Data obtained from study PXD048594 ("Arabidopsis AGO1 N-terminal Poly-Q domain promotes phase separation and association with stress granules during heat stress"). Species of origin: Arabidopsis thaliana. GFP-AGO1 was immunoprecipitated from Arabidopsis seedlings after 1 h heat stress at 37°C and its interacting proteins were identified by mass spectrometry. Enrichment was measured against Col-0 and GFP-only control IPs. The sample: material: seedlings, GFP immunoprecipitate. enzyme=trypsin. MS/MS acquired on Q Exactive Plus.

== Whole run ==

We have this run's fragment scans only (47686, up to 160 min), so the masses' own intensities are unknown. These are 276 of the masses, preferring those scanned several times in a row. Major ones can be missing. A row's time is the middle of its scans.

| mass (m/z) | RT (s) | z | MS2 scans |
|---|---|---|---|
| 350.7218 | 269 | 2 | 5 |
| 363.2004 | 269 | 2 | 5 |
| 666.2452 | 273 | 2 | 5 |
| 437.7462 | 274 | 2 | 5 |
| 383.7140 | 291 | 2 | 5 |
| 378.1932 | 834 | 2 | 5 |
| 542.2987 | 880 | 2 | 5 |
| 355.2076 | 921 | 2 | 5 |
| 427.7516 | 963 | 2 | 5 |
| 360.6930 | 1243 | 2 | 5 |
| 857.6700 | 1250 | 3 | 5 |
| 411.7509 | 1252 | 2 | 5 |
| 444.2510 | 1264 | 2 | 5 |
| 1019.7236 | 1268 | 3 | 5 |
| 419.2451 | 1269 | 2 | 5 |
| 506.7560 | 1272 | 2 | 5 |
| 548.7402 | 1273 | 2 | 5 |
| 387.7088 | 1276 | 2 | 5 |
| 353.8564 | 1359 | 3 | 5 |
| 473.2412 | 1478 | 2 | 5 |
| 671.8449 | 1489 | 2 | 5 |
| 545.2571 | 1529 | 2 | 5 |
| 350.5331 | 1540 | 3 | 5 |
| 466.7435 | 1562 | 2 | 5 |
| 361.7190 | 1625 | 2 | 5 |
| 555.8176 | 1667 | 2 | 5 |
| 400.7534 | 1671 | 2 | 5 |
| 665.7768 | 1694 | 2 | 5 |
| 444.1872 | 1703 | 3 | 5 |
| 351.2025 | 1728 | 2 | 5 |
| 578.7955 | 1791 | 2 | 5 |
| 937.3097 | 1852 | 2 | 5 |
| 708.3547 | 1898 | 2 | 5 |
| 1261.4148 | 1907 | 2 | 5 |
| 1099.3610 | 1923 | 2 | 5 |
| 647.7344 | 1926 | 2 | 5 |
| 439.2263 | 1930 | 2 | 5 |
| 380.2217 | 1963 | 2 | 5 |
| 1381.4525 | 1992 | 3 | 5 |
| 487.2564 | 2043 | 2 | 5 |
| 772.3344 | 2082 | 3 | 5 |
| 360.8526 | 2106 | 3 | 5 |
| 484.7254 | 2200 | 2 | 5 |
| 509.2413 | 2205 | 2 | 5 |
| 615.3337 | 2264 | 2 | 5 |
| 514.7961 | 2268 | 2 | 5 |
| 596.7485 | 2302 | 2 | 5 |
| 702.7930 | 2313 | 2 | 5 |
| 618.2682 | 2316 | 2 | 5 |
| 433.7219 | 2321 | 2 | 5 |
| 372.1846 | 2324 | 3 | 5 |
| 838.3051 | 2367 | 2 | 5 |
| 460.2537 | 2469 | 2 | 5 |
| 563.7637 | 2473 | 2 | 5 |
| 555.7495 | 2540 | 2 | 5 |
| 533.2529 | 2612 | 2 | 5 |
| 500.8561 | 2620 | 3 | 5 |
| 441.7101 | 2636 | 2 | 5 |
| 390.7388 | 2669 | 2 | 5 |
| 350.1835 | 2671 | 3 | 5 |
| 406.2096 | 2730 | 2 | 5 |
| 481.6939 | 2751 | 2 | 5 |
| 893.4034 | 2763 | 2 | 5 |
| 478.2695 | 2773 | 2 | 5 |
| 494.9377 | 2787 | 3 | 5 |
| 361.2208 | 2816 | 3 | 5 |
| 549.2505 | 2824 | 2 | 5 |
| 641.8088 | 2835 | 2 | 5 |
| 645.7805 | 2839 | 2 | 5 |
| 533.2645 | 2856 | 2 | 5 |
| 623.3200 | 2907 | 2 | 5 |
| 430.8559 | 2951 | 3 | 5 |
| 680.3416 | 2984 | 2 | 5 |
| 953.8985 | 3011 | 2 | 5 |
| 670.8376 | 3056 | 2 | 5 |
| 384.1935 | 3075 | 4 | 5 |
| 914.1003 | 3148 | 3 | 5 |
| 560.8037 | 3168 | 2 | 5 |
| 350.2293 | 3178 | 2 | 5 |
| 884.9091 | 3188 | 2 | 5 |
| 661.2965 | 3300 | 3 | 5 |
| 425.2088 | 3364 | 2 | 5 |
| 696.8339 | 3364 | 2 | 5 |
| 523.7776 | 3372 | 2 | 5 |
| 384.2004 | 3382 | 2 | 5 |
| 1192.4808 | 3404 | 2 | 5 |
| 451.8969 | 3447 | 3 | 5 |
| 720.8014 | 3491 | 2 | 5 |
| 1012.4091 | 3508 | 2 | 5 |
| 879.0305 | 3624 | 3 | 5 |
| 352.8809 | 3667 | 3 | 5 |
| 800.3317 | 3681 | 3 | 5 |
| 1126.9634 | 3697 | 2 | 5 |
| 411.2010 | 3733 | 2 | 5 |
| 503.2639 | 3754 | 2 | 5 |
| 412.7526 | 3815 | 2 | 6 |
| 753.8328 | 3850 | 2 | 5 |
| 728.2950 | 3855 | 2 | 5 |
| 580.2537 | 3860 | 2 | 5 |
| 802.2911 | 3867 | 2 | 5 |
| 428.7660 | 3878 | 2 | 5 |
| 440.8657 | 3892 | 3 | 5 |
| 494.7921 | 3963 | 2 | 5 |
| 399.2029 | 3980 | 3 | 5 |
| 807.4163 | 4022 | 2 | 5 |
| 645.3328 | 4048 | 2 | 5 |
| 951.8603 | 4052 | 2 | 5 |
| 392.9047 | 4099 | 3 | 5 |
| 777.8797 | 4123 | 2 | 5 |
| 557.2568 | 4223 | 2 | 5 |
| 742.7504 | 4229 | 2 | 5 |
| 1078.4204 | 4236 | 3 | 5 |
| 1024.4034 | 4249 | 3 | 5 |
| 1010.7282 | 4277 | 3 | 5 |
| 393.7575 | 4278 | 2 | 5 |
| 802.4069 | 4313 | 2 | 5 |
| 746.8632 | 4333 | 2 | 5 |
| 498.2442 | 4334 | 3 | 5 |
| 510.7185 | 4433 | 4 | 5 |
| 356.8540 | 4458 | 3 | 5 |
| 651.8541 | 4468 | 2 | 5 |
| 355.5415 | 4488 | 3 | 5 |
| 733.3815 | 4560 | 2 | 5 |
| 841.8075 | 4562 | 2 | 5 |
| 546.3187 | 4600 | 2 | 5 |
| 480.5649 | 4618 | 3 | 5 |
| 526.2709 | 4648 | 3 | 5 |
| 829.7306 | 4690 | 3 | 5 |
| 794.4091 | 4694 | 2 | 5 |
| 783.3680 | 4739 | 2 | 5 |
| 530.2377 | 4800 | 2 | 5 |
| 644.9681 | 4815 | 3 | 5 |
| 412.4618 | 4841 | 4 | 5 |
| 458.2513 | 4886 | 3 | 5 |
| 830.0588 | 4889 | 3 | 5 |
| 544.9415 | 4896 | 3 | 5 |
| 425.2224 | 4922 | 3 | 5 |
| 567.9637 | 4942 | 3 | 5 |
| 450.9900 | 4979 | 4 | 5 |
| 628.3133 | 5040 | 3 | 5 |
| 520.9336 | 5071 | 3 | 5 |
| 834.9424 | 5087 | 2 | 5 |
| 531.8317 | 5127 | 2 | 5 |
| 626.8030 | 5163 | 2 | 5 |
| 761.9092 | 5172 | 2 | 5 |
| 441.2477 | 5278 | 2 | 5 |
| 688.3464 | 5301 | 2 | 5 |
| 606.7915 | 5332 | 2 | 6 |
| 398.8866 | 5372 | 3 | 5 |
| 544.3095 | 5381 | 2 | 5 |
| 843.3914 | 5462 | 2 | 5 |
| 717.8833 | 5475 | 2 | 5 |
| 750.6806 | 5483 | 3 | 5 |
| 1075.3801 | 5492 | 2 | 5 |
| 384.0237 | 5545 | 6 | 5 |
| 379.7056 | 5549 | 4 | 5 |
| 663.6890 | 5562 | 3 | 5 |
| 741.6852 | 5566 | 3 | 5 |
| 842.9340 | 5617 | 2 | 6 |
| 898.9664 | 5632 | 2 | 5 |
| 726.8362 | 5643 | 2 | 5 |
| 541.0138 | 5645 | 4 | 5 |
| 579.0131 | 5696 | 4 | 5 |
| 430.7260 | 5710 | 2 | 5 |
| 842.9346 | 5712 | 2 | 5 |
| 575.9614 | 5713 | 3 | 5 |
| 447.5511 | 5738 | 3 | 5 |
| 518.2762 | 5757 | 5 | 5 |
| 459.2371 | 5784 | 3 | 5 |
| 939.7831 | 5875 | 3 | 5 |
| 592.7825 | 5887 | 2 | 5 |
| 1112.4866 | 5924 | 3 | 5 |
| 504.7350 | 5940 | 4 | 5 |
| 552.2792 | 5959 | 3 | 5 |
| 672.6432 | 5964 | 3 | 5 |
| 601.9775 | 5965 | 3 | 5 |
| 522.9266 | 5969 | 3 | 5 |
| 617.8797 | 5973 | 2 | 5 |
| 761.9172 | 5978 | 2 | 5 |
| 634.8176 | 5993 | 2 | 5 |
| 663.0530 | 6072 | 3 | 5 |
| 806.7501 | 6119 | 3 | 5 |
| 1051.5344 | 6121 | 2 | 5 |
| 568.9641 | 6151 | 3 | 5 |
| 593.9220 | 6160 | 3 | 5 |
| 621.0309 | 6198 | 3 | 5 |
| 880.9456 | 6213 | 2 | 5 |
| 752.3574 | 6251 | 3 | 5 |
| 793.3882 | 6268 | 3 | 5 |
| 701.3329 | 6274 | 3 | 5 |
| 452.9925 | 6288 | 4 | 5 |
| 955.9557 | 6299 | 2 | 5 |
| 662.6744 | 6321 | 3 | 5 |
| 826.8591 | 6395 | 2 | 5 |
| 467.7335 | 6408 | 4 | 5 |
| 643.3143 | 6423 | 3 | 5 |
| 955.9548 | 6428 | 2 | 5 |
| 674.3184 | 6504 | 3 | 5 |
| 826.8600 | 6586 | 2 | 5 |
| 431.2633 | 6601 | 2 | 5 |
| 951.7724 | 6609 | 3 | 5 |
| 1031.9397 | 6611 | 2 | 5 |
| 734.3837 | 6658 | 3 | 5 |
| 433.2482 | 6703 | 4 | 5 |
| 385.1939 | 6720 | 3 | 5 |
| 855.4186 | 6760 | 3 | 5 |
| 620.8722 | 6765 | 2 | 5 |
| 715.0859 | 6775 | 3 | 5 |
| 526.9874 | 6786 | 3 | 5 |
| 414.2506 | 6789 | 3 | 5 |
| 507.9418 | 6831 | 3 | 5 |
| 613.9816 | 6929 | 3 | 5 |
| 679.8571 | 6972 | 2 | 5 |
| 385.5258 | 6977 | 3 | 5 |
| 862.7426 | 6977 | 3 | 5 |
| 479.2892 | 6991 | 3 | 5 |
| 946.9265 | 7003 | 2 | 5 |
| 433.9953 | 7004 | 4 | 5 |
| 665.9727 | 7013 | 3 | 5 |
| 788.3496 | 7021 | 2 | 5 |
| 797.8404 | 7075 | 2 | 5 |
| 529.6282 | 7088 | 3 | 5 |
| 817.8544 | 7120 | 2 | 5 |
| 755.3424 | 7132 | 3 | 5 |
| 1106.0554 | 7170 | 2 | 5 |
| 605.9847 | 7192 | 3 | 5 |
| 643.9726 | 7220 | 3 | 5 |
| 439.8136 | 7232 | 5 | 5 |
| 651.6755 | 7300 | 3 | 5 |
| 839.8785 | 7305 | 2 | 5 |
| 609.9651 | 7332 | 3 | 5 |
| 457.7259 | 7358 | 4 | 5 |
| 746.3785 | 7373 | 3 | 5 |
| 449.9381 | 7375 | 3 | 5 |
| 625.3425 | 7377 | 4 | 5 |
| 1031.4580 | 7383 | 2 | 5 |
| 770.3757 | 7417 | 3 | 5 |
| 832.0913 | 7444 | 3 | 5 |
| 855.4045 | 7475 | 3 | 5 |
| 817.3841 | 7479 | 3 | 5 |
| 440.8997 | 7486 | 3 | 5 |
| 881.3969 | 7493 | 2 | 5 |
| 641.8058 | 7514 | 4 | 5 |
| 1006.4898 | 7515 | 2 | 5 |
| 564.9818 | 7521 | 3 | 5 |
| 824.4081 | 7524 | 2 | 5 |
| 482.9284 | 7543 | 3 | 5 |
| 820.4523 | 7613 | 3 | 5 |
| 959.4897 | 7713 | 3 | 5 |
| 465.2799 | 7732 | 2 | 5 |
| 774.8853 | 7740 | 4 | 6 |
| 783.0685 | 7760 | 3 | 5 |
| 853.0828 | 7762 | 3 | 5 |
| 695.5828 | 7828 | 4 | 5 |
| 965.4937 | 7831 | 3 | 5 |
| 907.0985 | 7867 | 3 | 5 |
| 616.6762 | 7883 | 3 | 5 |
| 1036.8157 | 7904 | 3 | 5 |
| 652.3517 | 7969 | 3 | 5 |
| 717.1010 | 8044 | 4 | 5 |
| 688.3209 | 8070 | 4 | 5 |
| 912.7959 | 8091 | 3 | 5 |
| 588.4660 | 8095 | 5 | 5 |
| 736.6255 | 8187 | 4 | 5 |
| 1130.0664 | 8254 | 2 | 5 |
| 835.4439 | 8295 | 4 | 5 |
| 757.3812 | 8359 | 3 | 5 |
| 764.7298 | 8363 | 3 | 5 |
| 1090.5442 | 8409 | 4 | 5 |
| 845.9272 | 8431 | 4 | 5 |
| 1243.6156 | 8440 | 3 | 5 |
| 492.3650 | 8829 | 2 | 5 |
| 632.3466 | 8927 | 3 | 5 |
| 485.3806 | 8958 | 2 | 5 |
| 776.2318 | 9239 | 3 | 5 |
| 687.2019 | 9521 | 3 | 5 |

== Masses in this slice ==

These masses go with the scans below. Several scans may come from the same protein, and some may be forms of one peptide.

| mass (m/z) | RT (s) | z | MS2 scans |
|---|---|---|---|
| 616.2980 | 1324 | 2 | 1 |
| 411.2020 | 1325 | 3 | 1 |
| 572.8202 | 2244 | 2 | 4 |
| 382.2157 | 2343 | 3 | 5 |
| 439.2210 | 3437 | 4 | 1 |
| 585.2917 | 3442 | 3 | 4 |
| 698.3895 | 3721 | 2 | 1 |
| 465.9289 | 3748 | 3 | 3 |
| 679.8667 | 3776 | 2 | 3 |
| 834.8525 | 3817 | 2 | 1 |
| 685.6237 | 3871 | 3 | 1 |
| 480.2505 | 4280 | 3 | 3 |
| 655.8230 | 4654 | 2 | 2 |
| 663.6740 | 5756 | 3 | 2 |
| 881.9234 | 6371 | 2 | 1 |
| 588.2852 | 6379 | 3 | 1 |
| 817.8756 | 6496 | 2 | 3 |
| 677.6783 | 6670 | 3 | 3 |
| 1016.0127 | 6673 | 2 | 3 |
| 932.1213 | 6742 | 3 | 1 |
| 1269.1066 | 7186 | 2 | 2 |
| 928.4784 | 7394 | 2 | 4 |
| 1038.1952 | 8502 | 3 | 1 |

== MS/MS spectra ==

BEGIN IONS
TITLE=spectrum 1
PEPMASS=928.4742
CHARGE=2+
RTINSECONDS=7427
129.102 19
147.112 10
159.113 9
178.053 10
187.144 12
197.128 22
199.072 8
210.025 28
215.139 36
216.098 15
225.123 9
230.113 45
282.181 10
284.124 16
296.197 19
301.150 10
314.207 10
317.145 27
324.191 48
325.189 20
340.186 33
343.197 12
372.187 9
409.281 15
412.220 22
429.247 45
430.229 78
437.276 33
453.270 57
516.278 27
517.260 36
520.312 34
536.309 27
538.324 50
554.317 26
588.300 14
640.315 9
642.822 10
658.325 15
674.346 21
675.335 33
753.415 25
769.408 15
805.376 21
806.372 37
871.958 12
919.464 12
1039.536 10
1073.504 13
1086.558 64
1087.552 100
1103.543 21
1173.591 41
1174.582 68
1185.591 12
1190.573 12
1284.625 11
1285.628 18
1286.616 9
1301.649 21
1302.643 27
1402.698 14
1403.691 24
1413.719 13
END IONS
ID: SAAAAADIMDRPPISELAG (prob. 0.70)
Annotation: 230.113 b3 | 1073.504 b11 | 919.464 prec-H2O^2 | 1185.591 y11 | 301.150 b4 | 372.187 b5

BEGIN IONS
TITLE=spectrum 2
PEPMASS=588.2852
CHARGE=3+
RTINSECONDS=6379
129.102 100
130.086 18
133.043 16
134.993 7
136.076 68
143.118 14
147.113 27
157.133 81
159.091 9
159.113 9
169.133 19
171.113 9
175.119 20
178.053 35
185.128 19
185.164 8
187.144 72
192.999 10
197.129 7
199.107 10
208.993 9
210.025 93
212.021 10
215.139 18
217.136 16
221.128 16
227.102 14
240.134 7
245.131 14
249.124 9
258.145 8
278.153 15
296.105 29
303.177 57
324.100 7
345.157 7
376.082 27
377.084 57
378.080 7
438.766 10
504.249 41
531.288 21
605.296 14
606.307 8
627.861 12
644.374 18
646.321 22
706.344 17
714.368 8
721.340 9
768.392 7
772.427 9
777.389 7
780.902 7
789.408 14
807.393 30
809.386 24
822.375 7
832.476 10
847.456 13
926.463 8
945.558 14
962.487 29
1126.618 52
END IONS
ID: KIMASDYFTTTPEMK (prob. 0.99)
Annotation: 129.102 y1-H2O | 136.076 Y immonium | 504.249 y4 | 807.393 y7 | 147.113 y1 | 809.386 b7 | 646.321 b6 | 130.086 y1-NH3 | 706.344 y6 | 278.153 y2 | 605.296 y5
Probable co-eluting peptide: AIC[+57.0215]YKPGSLQLLDQR [z=3] - 175.119 y1 | 185.128 b2 | 303.177 y2 | 345.157 b3 | 531.288 y4 | 644.374 y5 | 772.427 y6 | 1126.618 y10

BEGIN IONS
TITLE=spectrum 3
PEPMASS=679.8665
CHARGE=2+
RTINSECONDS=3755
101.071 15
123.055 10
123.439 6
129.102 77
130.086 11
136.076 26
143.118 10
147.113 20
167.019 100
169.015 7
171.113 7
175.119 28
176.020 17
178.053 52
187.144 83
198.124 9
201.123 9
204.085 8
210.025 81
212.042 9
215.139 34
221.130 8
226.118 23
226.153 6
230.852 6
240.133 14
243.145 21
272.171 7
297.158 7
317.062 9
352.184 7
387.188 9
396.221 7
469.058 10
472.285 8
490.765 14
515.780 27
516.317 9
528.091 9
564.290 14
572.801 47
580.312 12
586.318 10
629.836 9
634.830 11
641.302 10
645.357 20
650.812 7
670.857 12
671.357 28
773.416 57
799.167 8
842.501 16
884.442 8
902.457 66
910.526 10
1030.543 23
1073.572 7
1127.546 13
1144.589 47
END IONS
ID: TLNKEQEEVLR (prob. 0.99)
Annotation: 187.144 a2 | 902.457 y7 | 773.416 y6 | 1144.589 y9 | 572.801 y9^2 | 215.139 b2 | 671.357 prec-NH3^2 | 175.119 y1 | 515.780 y8^2 | 1030.543 y8 | 243.145 NK internal | 645.357 y5 | 101.071 Q immonium | 564.290 y9-NH3^2 | 670.857 prec-H2O^2 | 586.318 b5 | 516.317 y4 | 884.442 y7-H2O

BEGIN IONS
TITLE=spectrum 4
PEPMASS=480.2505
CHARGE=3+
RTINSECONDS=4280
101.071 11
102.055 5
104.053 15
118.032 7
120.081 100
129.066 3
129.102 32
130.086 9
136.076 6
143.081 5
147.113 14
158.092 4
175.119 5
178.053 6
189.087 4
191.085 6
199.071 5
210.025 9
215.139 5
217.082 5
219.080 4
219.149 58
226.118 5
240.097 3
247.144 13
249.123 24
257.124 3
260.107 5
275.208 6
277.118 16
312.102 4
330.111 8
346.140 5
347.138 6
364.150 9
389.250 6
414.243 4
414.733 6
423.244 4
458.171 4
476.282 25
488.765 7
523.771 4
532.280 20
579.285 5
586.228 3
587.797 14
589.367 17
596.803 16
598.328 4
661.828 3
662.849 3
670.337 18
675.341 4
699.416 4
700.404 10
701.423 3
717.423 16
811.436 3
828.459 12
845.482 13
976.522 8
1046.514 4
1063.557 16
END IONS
ID: VFESMQQLSNKK (prob. 0.99)
Annotation: 120.081 F immonium | 219.149 a2 | 129.102 y1-H2O | 476.282 y4 | 249.123 FE-CO internal | 532.280 y9^2 | 670.337 y11^2 | 589.367 y5 | 277.118 FE internal | 596.803 y10^2 | 717.423 y6 | 1063.557 y9 | 104.053 M immonium | 147.113 y1 | 587.797 y10-H2O^2 | 247.144 b2 | 845.482 y7 | 828.459 y7-NH3 | 101.071 Q immonium | 700.404 y6-NH3 | 130.086 y1-NH3 | 364.150 FES internal | 976.522 y8 | 488.765 y8^2 | 191.085 SM-CO internal | 275.208 y2 | 389.250 y3 | 347.138 SMQ internal | 414.733 y7-NH3^2 | 217.082 ES internal | 260.107 MQ internal | 102.055 E immonium | 346.140 FES-H2O internal | 199.071 ES-H2O internal | 699.416 y6-H2O | 414.243 y7-H2O^2 | 423.244 y7^2 | 189.087 ES-CO internal | 219.080 SM internal | 523.771 y9-NH3^2 | 257.124 QQ internal | 661.828 y11-NH3^2

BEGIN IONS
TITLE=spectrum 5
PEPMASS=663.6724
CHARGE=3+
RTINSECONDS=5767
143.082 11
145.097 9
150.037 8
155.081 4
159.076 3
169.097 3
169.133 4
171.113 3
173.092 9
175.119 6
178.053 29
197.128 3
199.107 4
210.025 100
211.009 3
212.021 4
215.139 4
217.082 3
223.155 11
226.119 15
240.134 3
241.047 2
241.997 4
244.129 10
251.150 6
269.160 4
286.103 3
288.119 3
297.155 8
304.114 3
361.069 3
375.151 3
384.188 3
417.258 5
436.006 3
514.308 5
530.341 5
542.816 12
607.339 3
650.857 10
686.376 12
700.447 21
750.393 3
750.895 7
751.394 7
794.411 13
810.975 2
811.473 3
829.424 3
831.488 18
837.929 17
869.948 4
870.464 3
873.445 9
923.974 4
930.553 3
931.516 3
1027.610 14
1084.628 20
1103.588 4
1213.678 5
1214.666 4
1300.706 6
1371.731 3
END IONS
ID: AATASSEASEGPVMGLINKR (prob. 0.99)
Annotation: 700.447 y6 | 1084.628 y10 | 831.488 y7 | 837.929 y16^2 | 226.119 b3-H2O | 1027.610 y9 | 794.411 y15^2 | 542.816 y10^2 | 686.376 y13^2 | 143.082 b2 | 650.857 y12^2 | 244.129 b3 | 873.445 y17^2 | 173.092 AT internal | 145.097 AT-CO internal | 297.155 b4-H2O | 751.394 y14^2 iso1 | 750.895 y14^2 | 175.119 y1 | 1300.706 y12 | 514.308 y9^2 | 417.258 y3 | 1213.678 y11 | 530.341 y4 | 923.974 y18^2 | 155.081 GP internal | 169.133 PV-CO internal | 304.114 SSE internal | 607.339 y11^2 | 288.119 SEA internal | 930.553 y8 | 217.082 SE internal | 159.076 AS internal | 1371.731 y13 | 384.188 b5-H2O | 375.151 ASSE internal | 197.128 PV internal | 171.113 GL internal | 286.103 SSE-H2O internal

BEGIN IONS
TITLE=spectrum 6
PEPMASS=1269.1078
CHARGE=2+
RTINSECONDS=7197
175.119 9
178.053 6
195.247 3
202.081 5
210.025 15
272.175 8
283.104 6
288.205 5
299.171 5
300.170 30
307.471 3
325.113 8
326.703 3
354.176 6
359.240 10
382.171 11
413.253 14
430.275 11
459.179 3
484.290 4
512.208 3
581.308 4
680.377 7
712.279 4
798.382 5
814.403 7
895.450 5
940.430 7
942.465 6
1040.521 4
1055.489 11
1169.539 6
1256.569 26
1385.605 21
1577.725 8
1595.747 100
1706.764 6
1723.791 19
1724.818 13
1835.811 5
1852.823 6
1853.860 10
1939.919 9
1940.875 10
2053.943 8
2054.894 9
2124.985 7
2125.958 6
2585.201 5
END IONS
ID: LWLANSEQPIESNC[+57.0215]NTSYAALR (prob. 0.99)
Annotation: 1595.747 y14 | 300.170 b2 | 1256.569 y11 | 1385.605 y12 | 1723.791 y15 | 413.253 b3 | 430.275 y4 | 1055.489 y9 | 359.240 y3 | 1939.919 y17 | 175.119 y1 | 272.175 a2 | 1577.725 y14-H2O | 2053.943 y18 | 680.377 y6 | 2124.985 y19 | 814.403 b7 | 942.465 b8 | 1169.539 y10 | 1852.823 y16 | 1706.764 y15-NH3 | 288.205 y2 | 798.382 y14^2 | 895.450 y8 | 1835.811 y16-NH3 | 202.081 NS internal | 299.171 LAN internal | 484.290 b4 | 581.308 b5-NH3 | 459.179 NSEQ internal

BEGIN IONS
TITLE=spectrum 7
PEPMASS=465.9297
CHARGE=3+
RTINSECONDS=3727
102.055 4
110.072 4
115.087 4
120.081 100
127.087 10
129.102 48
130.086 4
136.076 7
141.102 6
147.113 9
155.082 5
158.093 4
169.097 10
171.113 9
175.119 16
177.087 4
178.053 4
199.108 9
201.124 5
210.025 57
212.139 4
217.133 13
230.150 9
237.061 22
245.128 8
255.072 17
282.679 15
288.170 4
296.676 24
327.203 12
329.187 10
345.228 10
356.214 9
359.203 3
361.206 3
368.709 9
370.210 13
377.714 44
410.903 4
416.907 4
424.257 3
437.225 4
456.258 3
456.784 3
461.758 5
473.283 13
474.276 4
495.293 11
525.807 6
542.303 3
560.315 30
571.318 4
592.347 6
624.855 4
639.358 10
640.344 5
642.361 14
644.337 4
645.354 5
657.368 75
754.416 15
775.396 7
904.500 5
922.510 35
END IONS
ID: FPTKPAPPSQAVR (prob. 0.99)
Annotation: 120.081 F immonium | 657.368 y6 | 377.714 y7^2 | 922.510 y9 | 560.315 y5 | 175.119 y1 | 754.416 y7 | 642.361 b6 | 473.283 y4 | 217.133 a2 | 370.210 b7^2 | 327.203 PTK internal | 495.293 PTKPA internal | 345.228 y3 | 169.097 PA internal | 639.358 y6-H2O | 329.187 y6^2 | 171.113 AV internal | 368.709 y7-H2O^2 | 230.150 TK internal | 199.108 PT internal | 245.128 b2 | 592.347 PTKPAP internal | 525.807 y10^2 | 141.102 PA-CO internal | 904.500 y9-H2O | 640.344 y6-NH3 | 461.758 y9^2 | 624.855 y12^2 | 416.907 y12^3 | 571.318 b5 | 158.093 y1-NH3 | 212.139 TK-H2O internal | 456.258 b4-H2O | 424.257 PTKP internal | 361.206 b7-H2O^2 | 542.303 y5-H2O

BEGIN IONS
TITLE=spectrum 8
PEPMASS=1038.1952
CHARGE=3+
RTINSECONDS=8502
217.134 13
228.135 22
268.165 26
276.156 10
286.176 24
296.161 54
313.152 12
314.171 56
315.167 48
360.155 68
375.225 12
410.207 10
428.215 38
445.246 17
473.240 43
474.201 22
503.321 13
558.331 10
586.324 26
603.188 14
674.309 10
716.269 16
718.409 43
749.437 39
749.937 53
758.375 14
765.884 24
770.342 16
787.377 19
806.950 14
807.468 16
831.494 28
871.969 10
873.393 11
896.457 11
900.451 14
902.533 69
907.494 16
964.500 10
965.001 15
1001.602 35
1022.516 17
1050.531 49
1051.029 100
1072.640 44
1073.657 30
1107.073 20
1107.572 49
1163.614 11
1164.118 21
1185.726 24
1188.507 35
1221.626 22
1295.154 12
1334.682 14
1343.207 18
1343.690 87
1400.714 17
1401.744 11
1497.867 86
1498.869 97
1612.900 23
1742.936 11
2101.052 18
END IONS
ID: [+42.0106]-ASLNPFDLLGDDAEDPSQLAVALSQKVEK (prob. 0.99)
Annotation: 1051.029 y20^2 iso1 | 1498.869 y14 iso1 | 1497.867 y14 | 902.533 y8 | 360.155 PFD internal | 314.171 b3 | 296.161 b3-H2O | 749.937 y14^2 iso1 | 1050.531 y20^2 | 1107.572 y21^2 iso1 | 315.167 SLN internal | 1072.640 y10 | 718.409 y6 | 473.240 PFDL internal | 749.437 y14^2 | 428.215 b4 | 1001.602 y9 | 831.494 y7 | 586.324 PFDLL internal | 286.176 a3 | 1185.726 y11 | 1612.900 y15 | 228.135 LN internal | 474.201 NPFD internal | 1164.118 y22^2 iso1 | 1107.073 y21^2 | 770.342 b7-NH3 | 965.001 y18^2 iso1 | 1334.682 y25-NH3^2 | 900.451 b8 | 806.950 y15^2 | 503.321 y4 | 375.225 y3 | 313.152 PSQ internal | 1163.614 y22^2 | 276.156 y2 | 410.207 b4-H2O | 964.500 y18^2

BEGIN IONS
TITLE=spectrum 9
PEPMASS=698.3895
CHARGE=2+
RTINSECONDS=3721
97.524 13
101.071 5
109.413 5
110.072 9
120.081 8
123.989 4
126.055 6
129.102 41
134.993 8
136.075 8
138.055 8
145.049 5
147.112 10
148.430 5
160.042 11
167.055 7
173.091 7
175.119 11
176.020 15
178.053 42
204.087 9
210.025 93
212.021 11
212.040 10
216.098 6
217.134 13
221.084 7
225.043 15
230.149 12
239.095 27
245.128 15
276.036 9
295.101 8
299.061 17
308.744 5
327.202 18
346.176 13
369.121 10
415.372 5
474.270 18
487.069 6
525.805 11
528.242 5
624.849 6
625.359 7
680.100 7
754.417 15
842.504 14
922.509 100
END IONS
The same neutral mass as scan 7, at another charge and at about the same time. Shared peaks include scan 7's b2, y1, y7, y9, y10^2 and y12^2.
ID: FPTKPAPPSQAVR (prob. 0.98)
Annotation: 922.509 y9 | 474.270 b4 | 327.202 PTK internal | 245.128 b2 | 754.417 y7 | 217.134 a2 | 346.176 b3 | 525.805 y10^2 | 175.119 y1 | 120.081 F immonium | 624.849 y12^2 | 101.071 Q immonium

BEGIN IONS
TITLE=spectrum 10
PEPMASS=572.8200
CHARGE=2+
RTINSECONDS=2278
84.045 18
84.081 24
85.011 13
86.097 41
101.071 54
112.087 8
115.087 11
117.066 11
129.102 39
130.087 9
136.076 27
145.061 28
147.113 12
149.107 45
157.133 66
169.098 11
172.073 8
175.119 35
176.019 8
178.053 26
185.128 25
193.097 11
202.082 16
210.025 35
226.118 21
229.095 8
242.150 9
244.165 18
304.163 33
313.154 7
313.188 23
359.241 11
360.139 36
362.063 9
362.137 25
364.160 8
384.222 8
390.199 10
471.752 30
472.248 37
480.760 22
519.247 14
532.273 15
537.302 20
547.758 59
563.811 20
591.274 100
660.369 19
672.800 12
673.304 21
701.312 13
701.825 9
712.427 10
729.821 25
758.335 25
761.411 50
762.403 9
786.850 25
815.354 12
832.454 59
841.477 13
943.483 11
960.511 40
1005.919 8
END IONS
ID: ALQATKVEER (prob. 0.99)
Annotation: 157.133 a2 | 832.454 y7 | 101.071 Q immonium | 761.411 y6 | 86.097 L/I immonium | 960.511 y8 | 472.248 y8-NH3^2 | 175.119 y1 | 304.163 y2 | 471.752 y8-H2O^2 | 185.128 b2 | 84.081 K-NH3 immonium | 313.188 b3 | 480.760 y8^2 | 537.302 y9^2 | 563.811 prec-H2O^2 | 660.369 y5 | 84.045 E-H2O immonium | 532.273 y4 | 841.477 b8 | 943.483 y8-NH3 | 112.087 R-NH3 immonium | 384.222 b4

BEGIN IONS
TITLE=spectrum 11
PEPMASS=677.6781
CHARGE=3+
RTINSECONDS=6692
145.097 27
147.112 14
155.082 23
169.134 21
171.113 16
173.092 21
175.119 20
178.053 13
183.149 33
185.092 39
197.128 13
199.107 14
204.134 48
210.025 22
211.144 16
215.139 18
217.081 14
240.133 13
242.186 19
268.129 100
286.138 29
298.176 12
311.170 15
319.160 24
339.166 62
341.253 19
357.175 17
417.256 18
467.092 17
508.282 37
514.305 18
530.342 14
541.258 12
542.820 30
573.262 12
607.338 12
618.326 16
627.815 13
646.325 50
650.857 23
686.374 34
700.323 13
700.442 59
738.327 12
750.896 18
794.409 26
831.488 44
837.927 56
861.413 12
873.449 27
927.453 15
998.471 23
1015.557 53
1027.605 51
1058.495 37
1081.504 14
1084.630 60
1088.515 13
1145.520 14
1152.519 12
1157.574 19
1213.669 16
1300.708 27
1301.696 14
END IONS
Relative to scan 5, this peptide measures about 42.02 Da heavier. The peaks in common include that scan's y11^2, y12, y12^2, y13^2, y14^2, y15^2, y16^2 and y17^2. Moved by the same mass: that scan's b2 to 185.092, b3 to 286.138.
ID: [+42.0106]-AATASSEASEGPVMGLINKR (prob. 0.99)
Annotation: 268.129 b3-H2O | 339.166 b4-H2O | 1084.630 y10 | 700.442 y6 | 837.927 y16^2 | 1027.605 y9 | 831.488 y7 | 185.092 b2 | 686.374 y13^2 | 542.820 y10^2 | 286.138 b3 | 1300.708 y12 | 873.449 y17^2 | 145.097 AT-CO internal | 794.409 y15^2 | 155.082 GP internal | 650.857 y12^2 | 169.134 PV-CO internal | 173.092 AT internal | 175.119 y1 | 514.305 y9^2 | 417.256 y3 | 750.896 y14^2 | 357.175 b4 | 171.113 GL internal | 1213.669 y11 | 530.342 y4 | 217.081 SE internal | 197.128 PV internal | 607.338 y11^2

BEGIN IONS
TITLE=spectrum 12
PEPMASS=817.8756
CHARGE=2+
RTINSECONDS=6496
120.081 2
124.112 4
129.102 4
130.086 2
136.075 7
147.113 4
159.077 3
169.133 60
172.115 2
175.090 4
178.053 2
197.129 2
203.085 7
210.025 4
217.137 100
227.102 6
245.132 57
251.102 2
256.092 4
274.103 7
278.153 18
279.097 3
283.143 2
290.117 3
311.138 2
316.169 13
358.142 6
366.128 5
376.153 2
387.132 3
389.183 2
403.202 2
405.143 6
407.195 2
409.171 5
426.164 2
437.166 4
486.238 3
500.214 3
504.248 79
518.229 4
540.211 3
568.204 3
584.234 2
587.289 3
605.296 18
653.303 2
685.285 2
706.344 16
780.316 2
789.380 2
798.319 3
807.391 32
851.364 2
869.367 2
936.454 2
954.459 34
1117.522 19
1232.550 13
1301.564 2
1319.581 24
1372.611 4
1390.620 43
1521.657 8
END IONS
Against scan 2, this peptide measures about 128.10 Da lighter. The peaks in common include scan 2's y1, y2, y4, y5, y6 and y7. Shifted by that mass: scan 2's b6 to 518.229 (b5 here).
ID: IMASDYFTTTPEMK (prob. 0.99)
Annotation: 217.137 a2 | 504.248 y4 | 245.132 b2 | 1390.620 y12 | 954.459 y8 | 807.391 y7 | 1319.581 y11 | 1117.522 y9 | 605.296 y5 | 278.153 y2 | 706.344 y6 | 316.169 b3 | 1232.550 y10 | 1521.657 y13 | 136.075 Y immonium | 274.103 ASD internal | 203.085 MA internal | 227.102 PE internal | 405.143 MASD internal | 358.142 PEM internal | 366.128 SDY internal | 175.090 MA-CO internal | 147.113 y1 | 129.102 y1-H2O | 1372.611 y12-H2O | 256.092 ASD-H2O internal | 437.166 ASDY internal | 518.229 b5 | 486.238 y4-H2O | 587.289 y5-H2O | 159.077 AS internal | 290.117 MAS internal | 500.214 b5-H2O | 279.097 DY internal | 936.454 y8-H2O | 251.102 DY-CO internal | 130.086 y1-NH3 | 389.183 y3-H2O | 120.081 F immonium | 311.138 YF internal | 407.195 y3 | 1301.564 y11-H2O | 403.202 b4 | 426.164 DYF internal | 789.380 y7-H2O | 283.143 YF-CO internal

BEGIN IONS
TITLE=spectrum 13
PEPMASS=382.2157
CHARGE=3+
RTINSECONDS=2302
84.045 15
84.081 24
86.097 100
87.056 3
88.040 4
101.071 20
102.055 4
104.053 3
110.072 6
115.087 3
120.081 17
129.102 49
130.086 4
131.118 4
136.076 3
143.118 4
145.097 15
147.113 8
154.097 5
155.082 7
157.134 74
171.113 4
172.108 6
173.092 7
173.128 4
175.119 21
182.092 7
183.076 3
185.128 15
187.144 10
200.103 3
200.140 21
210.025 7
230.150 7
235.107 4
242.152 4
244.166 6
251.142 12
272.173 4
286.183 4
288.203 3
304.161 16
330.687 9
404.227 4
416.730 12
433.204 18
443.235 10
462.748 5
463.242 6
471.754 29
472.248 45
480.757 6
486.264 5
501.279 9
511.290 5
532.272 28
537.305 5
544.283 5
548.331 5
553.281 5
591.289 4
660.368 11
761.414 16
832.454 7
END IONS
Same neutral mass as scan 10, in a different charge state and at about the same time. The peaks in common include scan 10's y1, y2, y4, y5, y6, y7, y8^2 and y9^2.
ID: ALQATKVEER (prob. 0.99)
Annotation: 86.097 L/I immonium | 157.134 a2 | 472.248 y8-NH3^2 | 471.754 y8-H2O^2 | 532.272 y4 | 84.081 K-NH3 immonium | 175.119 y1 | 101.071 Q immonium | 433.204 y3 | 761.414 y6 | 304.161 y2 | 84.045 E-H2O immonium | 185.128 b2 | 145.097 AT-CO internal | 416.730 y7^2 | 660.368 y5 | 330.687 y5^2 | 155.082 AT-H2O internal | 230.150 TK internal | 173.092 AT internal | 832.454 y7 | 172.108 QA-CO internal | 480.757 y8^2 | 537.305 y9^2 | 242.152 LQ internal | 102.055 E immonium | 200.103 QA internal

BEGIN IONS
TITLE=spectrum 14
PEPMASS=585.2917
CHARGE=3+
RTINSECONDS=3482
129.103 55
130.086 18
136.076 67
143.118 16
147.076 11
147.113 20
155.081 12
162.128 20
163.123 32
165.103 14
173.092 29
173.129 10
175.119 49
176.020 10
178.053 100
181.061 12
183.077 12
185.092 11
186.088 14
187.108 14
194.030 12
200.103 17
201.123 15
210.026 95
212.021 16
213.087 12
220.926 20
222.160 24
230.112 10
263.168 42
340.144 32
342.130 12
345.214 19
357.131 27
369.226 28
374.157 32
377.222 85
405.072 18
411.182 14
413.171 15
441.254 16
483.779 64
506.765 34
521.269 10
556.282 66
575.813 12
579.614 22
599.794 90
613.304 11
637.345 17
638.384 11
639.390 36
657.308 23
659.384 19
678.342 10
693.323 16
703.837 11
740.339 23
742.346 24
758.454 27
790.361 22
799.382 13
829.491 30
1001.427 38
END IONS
ID: RGGVAN[+0.9840]GESGDVERPPR (prob. 0.99)
Annotation: 599.794 y11^2 | 377.222 y6^2 | 556.282 b6 | 175.119 y1 | 263.168 y4^2 | 1001.427 b11 | 506.765 y9^2 | 369.226 y3 | 742.346 b8 | 657.308 y12^2 | 579.614 prec-NH3^3 | 637.345 y5-NH3 | 693.323 b14^2 | 441.254 b5 | 799.382 y16^2 | 613.304 b7

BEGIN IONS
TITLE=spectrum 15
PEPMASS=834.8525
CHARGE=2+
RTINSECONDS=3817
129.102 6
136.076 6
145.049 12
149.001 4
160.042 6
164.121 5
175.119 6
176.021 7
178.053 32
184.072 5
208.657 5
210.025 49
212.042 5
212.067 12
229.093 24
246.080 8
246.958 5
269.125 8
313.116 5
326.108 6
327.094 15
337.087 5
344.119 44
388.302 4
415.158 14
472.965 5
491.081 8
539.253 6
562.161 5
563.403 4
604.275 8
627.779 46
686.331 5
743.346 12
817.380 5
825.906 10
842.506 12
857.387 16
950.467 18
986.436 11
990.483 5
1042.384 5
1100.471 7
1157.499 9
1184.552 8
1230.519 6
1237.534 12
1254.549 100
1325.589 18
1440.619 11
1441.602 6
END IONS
ID: NNDAPGNENGFSGGYR (prob. 0.99)
Annotation: 1254.549 y12 | 627.779 y12^2 | 344.119 b3 | 229.093 b2 | 1325.589 y13 | 857.387 y8 | 327.094 b3-NH3 | 415.158 b4 | 212.067 b2-NH3 | 1237.534 y12-NH3 | 743.346 y7 | 986.436 y9 | 1440.619 y14 | 1157.499 y11 | 269.125 PGN internal | 1100.471 y10 | 175.119 y1 | 326.108 b3-H2O | 136.076 Y immonium | 539.253 y5 | 686.331 y6

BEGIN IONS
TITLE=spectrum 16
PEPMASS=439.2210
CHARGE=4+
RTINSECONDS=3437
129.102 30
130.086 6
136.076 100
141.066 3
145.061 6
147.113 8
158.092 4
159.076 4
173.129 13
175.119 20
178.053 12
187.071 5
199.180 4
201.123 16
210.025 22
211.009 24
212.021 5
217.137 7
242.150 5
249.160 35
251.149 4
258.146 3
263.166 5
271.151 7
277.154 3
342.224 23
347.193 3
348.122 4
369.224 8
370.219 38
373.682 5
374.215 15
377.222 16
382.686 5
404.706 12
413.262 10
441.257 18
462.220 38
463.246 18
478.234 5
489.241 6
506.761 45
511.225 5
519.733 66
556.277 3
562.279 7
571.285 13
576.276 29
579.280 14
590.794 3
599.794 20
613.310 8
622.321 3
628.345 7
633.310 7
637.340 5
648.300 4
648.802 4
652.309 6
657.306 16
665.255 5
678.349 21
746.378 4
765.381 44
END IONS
The same neutral mass as scan 14, at another charge. Shared peaks include that scan's b7, y1, y3, y4^2, y6^2, y9^2, y11^2 and y12^2.
ID: RGGVAN[+0.9840]GESGDVERPPR (prob. 0.99)
Annotation: 506.761 y9^2 | 370.219 b4 | 462.220 y13^3 | 342.224 a4 | 175.119 y1 | 599.794 y11^2 | 463.246 y8^2 | 441.257 b5 | 657.306 y12^2 | 377.222 y6^2 | 571.285 y10^2 | 413.262 a5 | 613.310 b7 | 369.224 y3 | 562.279 y10-H2O^2 | 271.151 b3 | 263.166 y4^2 | 637.340 y5-NH3 | 648.802 y12-H2O^2 iso1 | 158.092 y1-NH3 | 648.300 y12-H2O^2 | 590.794 y11-H2O^2

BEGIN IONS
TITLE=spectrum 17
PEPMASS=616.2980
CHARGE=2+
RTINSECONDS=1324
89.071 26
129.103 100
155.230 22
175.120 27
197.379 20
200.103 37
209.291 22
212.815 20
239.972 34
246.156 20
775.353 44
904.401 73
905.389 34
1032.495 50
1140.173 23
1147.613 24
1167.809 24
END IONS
ID: AQKEAEEAEAR (prob. 0.99)
Annotation: 904.401 y8 | 1032.495 y9 | 775.353 y7 | 200.103 b2 | 175.120 y1 | 246.156 y2

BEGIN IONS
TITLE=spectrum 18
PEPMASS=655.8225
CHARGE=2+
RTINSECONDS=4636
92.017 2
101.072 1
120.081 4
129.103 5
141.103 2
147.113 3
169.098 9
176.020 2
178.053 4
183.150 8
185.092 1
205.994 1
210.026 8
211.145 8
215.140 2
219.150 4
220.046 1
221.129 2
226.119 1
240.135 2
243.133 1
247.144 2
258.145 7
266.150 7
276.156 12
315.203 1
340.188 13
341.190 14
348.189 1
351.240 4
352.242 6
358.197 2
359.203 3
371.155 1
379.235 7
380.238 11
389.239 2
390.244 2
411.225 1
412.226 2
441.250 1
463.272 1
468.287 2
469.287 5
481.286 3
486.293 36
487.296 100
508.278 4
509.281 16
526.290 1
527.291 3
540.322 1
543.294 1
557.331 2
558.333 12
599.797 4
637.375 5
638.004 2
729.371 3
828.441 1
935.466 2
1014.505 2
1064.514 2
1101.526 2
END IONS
Compared with scan 4, this peptide measures about 128.10 Da lighter. Recurring here: that scan's b2 and y1. Moved by the same mass, divided by the ion's charge: that scan's y4 to 348.189 (y3 here), y7^2 to 359.203 (y6^2 here), y9 to 935.466 (y8 here).
ID: VFESMQQLSNK (prob. 0.90)
Annotation: 129.103 y1-H2O | 120.081 F immonium | 219.150 a2 | 147.113 y1 | 359.203 y6^2 | 247.144 b2 | 935.466 y8 | 1064.514 y9 | 101.072 Q immonium | 348.189 y3
Probable co-eluting peptide: IPSGEVWGGNPAK [z=2] - 211.145 b2 | 315.203 y3 | 543.294 y6 | 729.371 y7 | 828.441 y8 | 1014.505 y10

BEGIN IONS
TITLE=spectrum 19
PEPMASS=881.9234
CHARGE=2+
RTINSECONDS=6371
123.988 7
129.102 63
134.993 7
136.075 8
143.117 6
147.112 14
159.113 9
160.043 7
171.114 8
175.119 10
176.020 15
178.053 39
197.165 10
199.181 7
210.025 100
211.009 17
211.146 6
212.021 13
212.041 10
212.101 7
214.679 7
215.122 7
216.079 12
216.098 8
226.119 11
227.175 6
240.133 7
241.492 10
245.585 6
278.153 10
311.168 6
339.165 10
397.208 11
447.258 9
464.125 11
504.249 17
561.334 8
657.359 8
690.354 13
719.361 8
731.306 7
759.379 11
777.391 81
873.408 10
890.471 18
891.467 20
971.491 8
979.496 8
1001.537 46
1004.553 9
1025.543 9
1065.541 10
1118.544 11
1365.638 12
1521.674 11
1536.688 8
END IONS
The same neutral mass as scan 2, at another charge and at about the same time. The peaks in common include scan 2's y1, y2 and y4.
ID: KIMASDYFTTTPEMK (prob. 0.90)
Annotation: 129.102 y1-H2O | 504.249 y4 | 147.112 y1 | 1521.674 y13 | 873.408 prec-NH3^2 | 278.153 y2 | 136.075 Y immonium

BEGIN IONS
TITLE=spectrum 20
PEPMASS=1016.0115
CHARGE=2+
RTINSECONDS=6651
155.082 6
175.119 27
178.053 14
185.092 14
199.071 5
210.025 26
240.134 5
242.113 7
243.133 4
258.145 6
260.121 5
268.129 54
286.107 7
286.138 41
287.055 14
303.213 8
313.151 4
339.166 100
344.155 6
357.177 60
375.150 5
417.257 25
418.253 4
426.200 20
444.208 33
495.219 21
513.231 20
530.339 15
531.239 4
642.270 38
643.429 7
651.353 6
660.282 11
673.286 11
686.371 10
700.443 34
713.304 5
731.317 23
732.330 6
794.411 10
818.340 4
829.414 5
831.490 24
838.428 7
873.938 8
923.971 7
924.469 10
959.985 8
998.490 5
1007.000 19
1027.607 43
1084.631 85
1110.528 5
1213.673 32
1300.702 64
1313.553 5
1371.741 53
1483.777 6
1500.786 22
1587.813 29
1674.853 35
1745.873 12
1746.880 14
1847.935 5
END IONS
Same neutral mass as scan 11, at another charge. The peaks in common include that scan's y6, y7, y9, y10, y11, y12, y13^2 and y15^2.
ID: [+42.0106]-AATASSEASEGPVMGLINKR (prob. 0.99)
Annotation: 339.166 b4-H2O | 1084.631 y10 | 1300.702 y12 | 357.177 b4 | 268.129 b3-H2O | 1371.741 y13 | 1027.607 y9 | 286.138 b3 | 642.270 b7-H2O | 1674.853 y16 | 700.443 y6 | 444.208 b5 | 1213.673 y11 | 1587.813 y15 | 175.119 y1 | 417.257 y3 | 831.490 y7 | 731.317 b8 | 1500.786 y14 | 513.231 b6-H2O | 426.200 b5-H2O | 1007.000 prec-H2O^2 | 530.339 y4 | 1746.880 y17 iso1 | 185.092 b2 | 1745.873 y17 | 660.282 b7 | 794.411 y15^2 | 924.469 y18^2 iso1 | 686.371 y13^2 | 303.213 y2 | 923.971 y18^2 | 643.429 y5 | 242.113 TAS-H2O internal | 155.082 GP internal | 258.145 a3 | 1483.777 y14-NH3 | 713.304 b8-H2O | 260.121 TAS internal | 375.150 ASSE internal | 829.414 y16-NH3^2 | 1313.553 b14-H2O | 531.239 b6 | 818.340 b9

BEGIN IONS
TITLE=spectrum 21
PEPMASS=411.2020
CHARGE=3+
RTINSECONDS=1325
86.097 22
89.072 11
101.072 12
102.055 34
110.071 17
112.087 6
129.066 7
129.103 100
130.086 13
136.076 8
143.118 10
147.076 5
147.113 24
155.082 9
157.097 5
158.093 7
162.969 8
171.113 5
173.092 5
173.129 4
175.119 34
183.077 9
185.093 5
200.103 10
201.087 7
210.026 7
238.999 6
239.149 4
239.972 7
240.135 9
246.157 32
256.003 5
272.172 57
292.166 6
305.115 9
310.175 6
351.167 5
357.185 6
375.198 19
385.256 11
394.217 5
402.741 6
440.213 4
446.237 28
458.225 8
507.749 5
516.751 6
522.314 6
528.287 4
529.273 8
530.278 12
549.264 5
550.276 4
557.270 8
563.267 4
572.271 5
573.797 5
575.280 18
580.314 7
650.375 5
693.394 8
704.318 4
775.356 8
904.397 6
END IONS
The same neutral mass as scan 17, at another charge and at about the same time. Recurring here: that scan's b2, y1, y2, y7 and y8.
ID: AQKEAEEAEAR (prob. 0.99)
Annotation: 102.055 E immonium | 175.119 y1 | 246.157 y2 | 446.237 y4 | 375.198 y3 | 575.280 y5 | 101.072 Q immonium | 200.103 b2 | 183.077 b2-NH3 | 458.225 KEAE internal | 775.356 y7 | 557.270 y5-H2O | 158.093 y1-NH3 | 904.397 y8 | 357.185 y3-H2O | 516.751 y9^2 | 112.087 R-NH3 immonium | 507.749 y9-H2O^2 | 572.271 y10-NH3^2 | 704.318 y6 | 528.287 b5 | 440.213 b4-NH3

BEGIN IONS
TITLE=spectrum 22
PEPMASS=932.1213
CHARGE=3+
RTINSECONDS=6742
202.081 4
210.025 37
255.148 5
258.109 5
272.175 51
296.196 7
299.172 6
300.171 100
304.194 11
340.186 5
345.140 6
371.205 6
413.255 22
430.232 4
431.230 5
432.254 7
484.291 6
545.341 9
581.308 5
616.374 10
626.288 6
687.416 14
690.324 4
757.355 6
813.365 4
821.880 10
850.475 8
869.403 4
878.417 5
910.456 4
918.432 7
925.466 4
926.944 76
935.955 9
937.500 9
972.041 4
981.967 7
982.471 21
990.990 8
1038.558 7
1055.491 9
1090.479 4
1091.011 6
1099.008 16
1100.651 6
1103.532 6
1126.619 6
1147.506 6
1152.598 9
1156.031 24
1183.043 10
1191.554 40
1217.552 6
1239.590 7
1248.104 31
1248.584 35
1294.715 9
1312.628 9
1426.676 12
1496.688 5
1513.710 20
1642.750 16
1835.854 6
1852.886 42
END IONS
Against scan 6, the neutral mass is about 257.14 Da heavier. Shared peaks include scan 6's b2, b3 and b4. Moved by the same mass: that scan's y1 to 432.254 (y3 here), y2 to 545.341 (y4 here), y3 to 616.374 (y5 here), y4 to 687.416 (y6 here), y6 to 937.500 (y8 here).
ID: LWLANSEQPIESNC[+57.0215]NTSYAALREK (prob. 0.99)
Annotation: 300.171 b2 | 926.944 y16^2 | 272.175 a2 | 1852.886 y16 | 1191.554 y21^2 | 1248.104 y22^2 | 1156.031 y20^2 | 413.255 b3 | 982.471 y17-NH3^2 | 1513.710 y13 | 1642.750 b14 | 1099.008 y19^2 | 687.416 y6 | 1426.676 y12 | 821.880 y14^2 | 1183.043 y21-NH3^2 | 616.374 y5 | 1152.598 b10 | 937.500 y8 | 1312.628 y11 | 545.341 y4 | 1055.491 y18^2 | 850.475 y7 | 918.432 y16-NH3^2 | 1239.590 y22-NH3^2 | 432.254 y3 | 1038.558 y9 | 981.967 y17-H2O^2 | 484.291 b4 | 299.172 LAN internal | 757.355 y13^2 | 345.140 SEQ internal | 371.205 WLA internal | 1835.854 y16-NH3 | 1147.506 y20-NH3^2 | 1496.688 y13-NH3 | 258.109 EQ internal | 581.308 b5-NH3 | 340.186 PIE internal | 878.417 y15^2 | 813.365 y14-NH3^2 | 202.081 NS internal | 869.403 y15-H2O^2

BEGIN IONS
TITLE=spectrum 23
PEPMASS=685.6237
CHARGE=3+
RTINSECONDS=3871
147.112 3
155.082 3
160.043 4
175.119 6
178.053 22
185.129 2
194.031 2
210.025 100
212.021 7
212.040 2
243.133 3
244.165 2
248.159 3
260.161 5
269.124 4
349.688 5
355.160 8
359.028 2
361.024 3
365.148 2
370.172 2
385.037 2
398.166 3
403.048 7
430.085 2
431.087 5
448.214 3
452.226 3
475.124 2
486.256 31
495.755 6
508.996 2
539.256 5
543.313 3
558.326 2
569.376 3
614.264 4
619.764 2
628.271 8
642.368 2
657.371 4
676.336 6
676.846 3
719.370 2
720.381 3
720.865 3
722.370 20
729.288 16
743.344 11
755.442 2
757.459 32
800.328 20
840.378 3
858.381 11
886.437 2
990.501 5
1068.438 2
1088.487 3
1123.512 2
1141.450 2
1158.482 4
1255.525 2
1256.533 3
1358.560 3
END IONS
Compared with scan 15, the neutral mass is about 386.16 Da heavier. The peaks in common include that scan's y1, y5 and y7.
ID: DNRNNDAPGNEN[+0.9840]GFSGGYR (prob. 0.98)
Annotation: 800.328 b7 | 729.288 b6 | 858.381 y8 | 743.344 y7 | 628.271 y12^2 | 175.119 y1 | 539.256 y5 | 269.124 PGN internal | 1158.482 y11 | 614.264 b5 | 398.166 NDAP internal | 452.226 y4 | 1256.533 y12 iso1 | 1068.438 b10 | 365.148 b6^2 | 1141.450 y11-NH3 | 1255.525 y12 | 619.764 y12-NH3^2

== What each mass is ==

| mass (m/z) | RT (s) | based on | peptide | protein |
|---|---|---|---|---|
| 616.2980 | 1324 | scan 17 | AQKEAEEAEAR | RGGC |
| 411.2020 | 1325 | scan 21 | AQKEAEEAEAR | RGGC |
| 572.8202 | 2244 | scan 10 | ALQATKVEER | RGGC (or a close relative) |
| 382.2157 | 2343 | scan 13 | ALQATKVEER | RGGC (or a close relative) |
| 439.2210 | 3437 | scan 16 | RGGVAN[+0.9840]GESGDVERPPR | RGGC |
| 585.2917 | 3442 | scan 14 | RGGVAN[+0.9840]GESGDVERPPR | RGGC |
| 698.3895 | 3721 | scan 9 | FPTKPAPPSQAVR | RGGC |
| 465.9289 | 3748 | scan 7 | FPTKPAPPSQAVR | RGGC |
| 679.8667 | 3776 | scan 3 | TLNKEQEEVLR | hypothetical protein (A0A178W3A8) |
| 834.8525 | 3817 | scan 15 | NNDAPGNENGFSGGYR | RGGC |
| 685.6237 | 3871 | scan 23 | DNRNNDAPGNEN[+0.9840]GFSGGYR | RGGC |
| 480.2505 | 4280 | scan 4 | VFESMQQLSNKK | RGGC (or a close relative) |
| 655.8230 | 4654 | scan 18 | VFESMQQLSNK | RGGC (or a close relative) |
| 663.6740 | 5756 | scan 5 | AATASSEASEGPVMGLINKR | hypothetical protein (A0A178W3A8) |
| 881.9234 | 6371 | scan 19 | KIMASDYFTTTPEMK | hypothetical protein (A0A178W3A8) |
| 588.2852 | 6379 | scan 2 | KIMASDYFTTTPEMK | hypothetical protein (A0A178W3A8) |
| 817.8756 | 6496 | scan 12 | IMASDYFTTTPEMK | hypothetical protein (A0A178W3A8) |
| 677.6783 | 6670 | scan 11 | [+42.0106]-AATASSEASEGPVMGLINKR | hypothetical protein (A0A178W3A8) |
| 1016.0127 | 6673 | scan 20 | [+42.0106]-AATASSEASEGPVMGLINKR | hypothetical protein (A0A178W3A8) |
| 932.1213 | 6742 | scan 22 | LWLANSEQPIESNC[+57.0215]NTSYAALREK | hypothetical protein (A0A178W3A8) |
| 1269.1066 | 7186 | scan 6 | LWLANSEQPIESNC[+57.0215]NTSYAALR | hypothetical protein (A0A178W3A8) |
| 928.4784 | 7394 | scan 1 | SAAAAADIMDRPPISELAG (uncertain) | ISE2, if the peptide is right |
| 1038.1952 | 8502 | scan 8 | [+42.0106]-ASLNPFDLLGDDAEDPSQLAVALSQKVEK | RGGC |

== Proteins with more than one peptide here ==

- Scans 2, 3, 5, 6, 11, 12, 19, 20 and 22: 6 peptides of hypothetical protein (At1g27090, A0A178W3A8). These scans cover residues 2-21, 44-54, 207-230 and 233-247 of its 420 residues.
- Scans 4, 7, 8, 9, 10, 13, 14, 15, 16, 17, 18, 21 and 23: 9 peptides of RGG repeats nuclear RNA binding protein C (RGGC, Q9LVT8). These scans cover residues 2-30, 43-55, 86-104, 133-149, 219-229, 246-255 and 261-272 of its 357 residues. 3 of the peptides could also come from a close relative.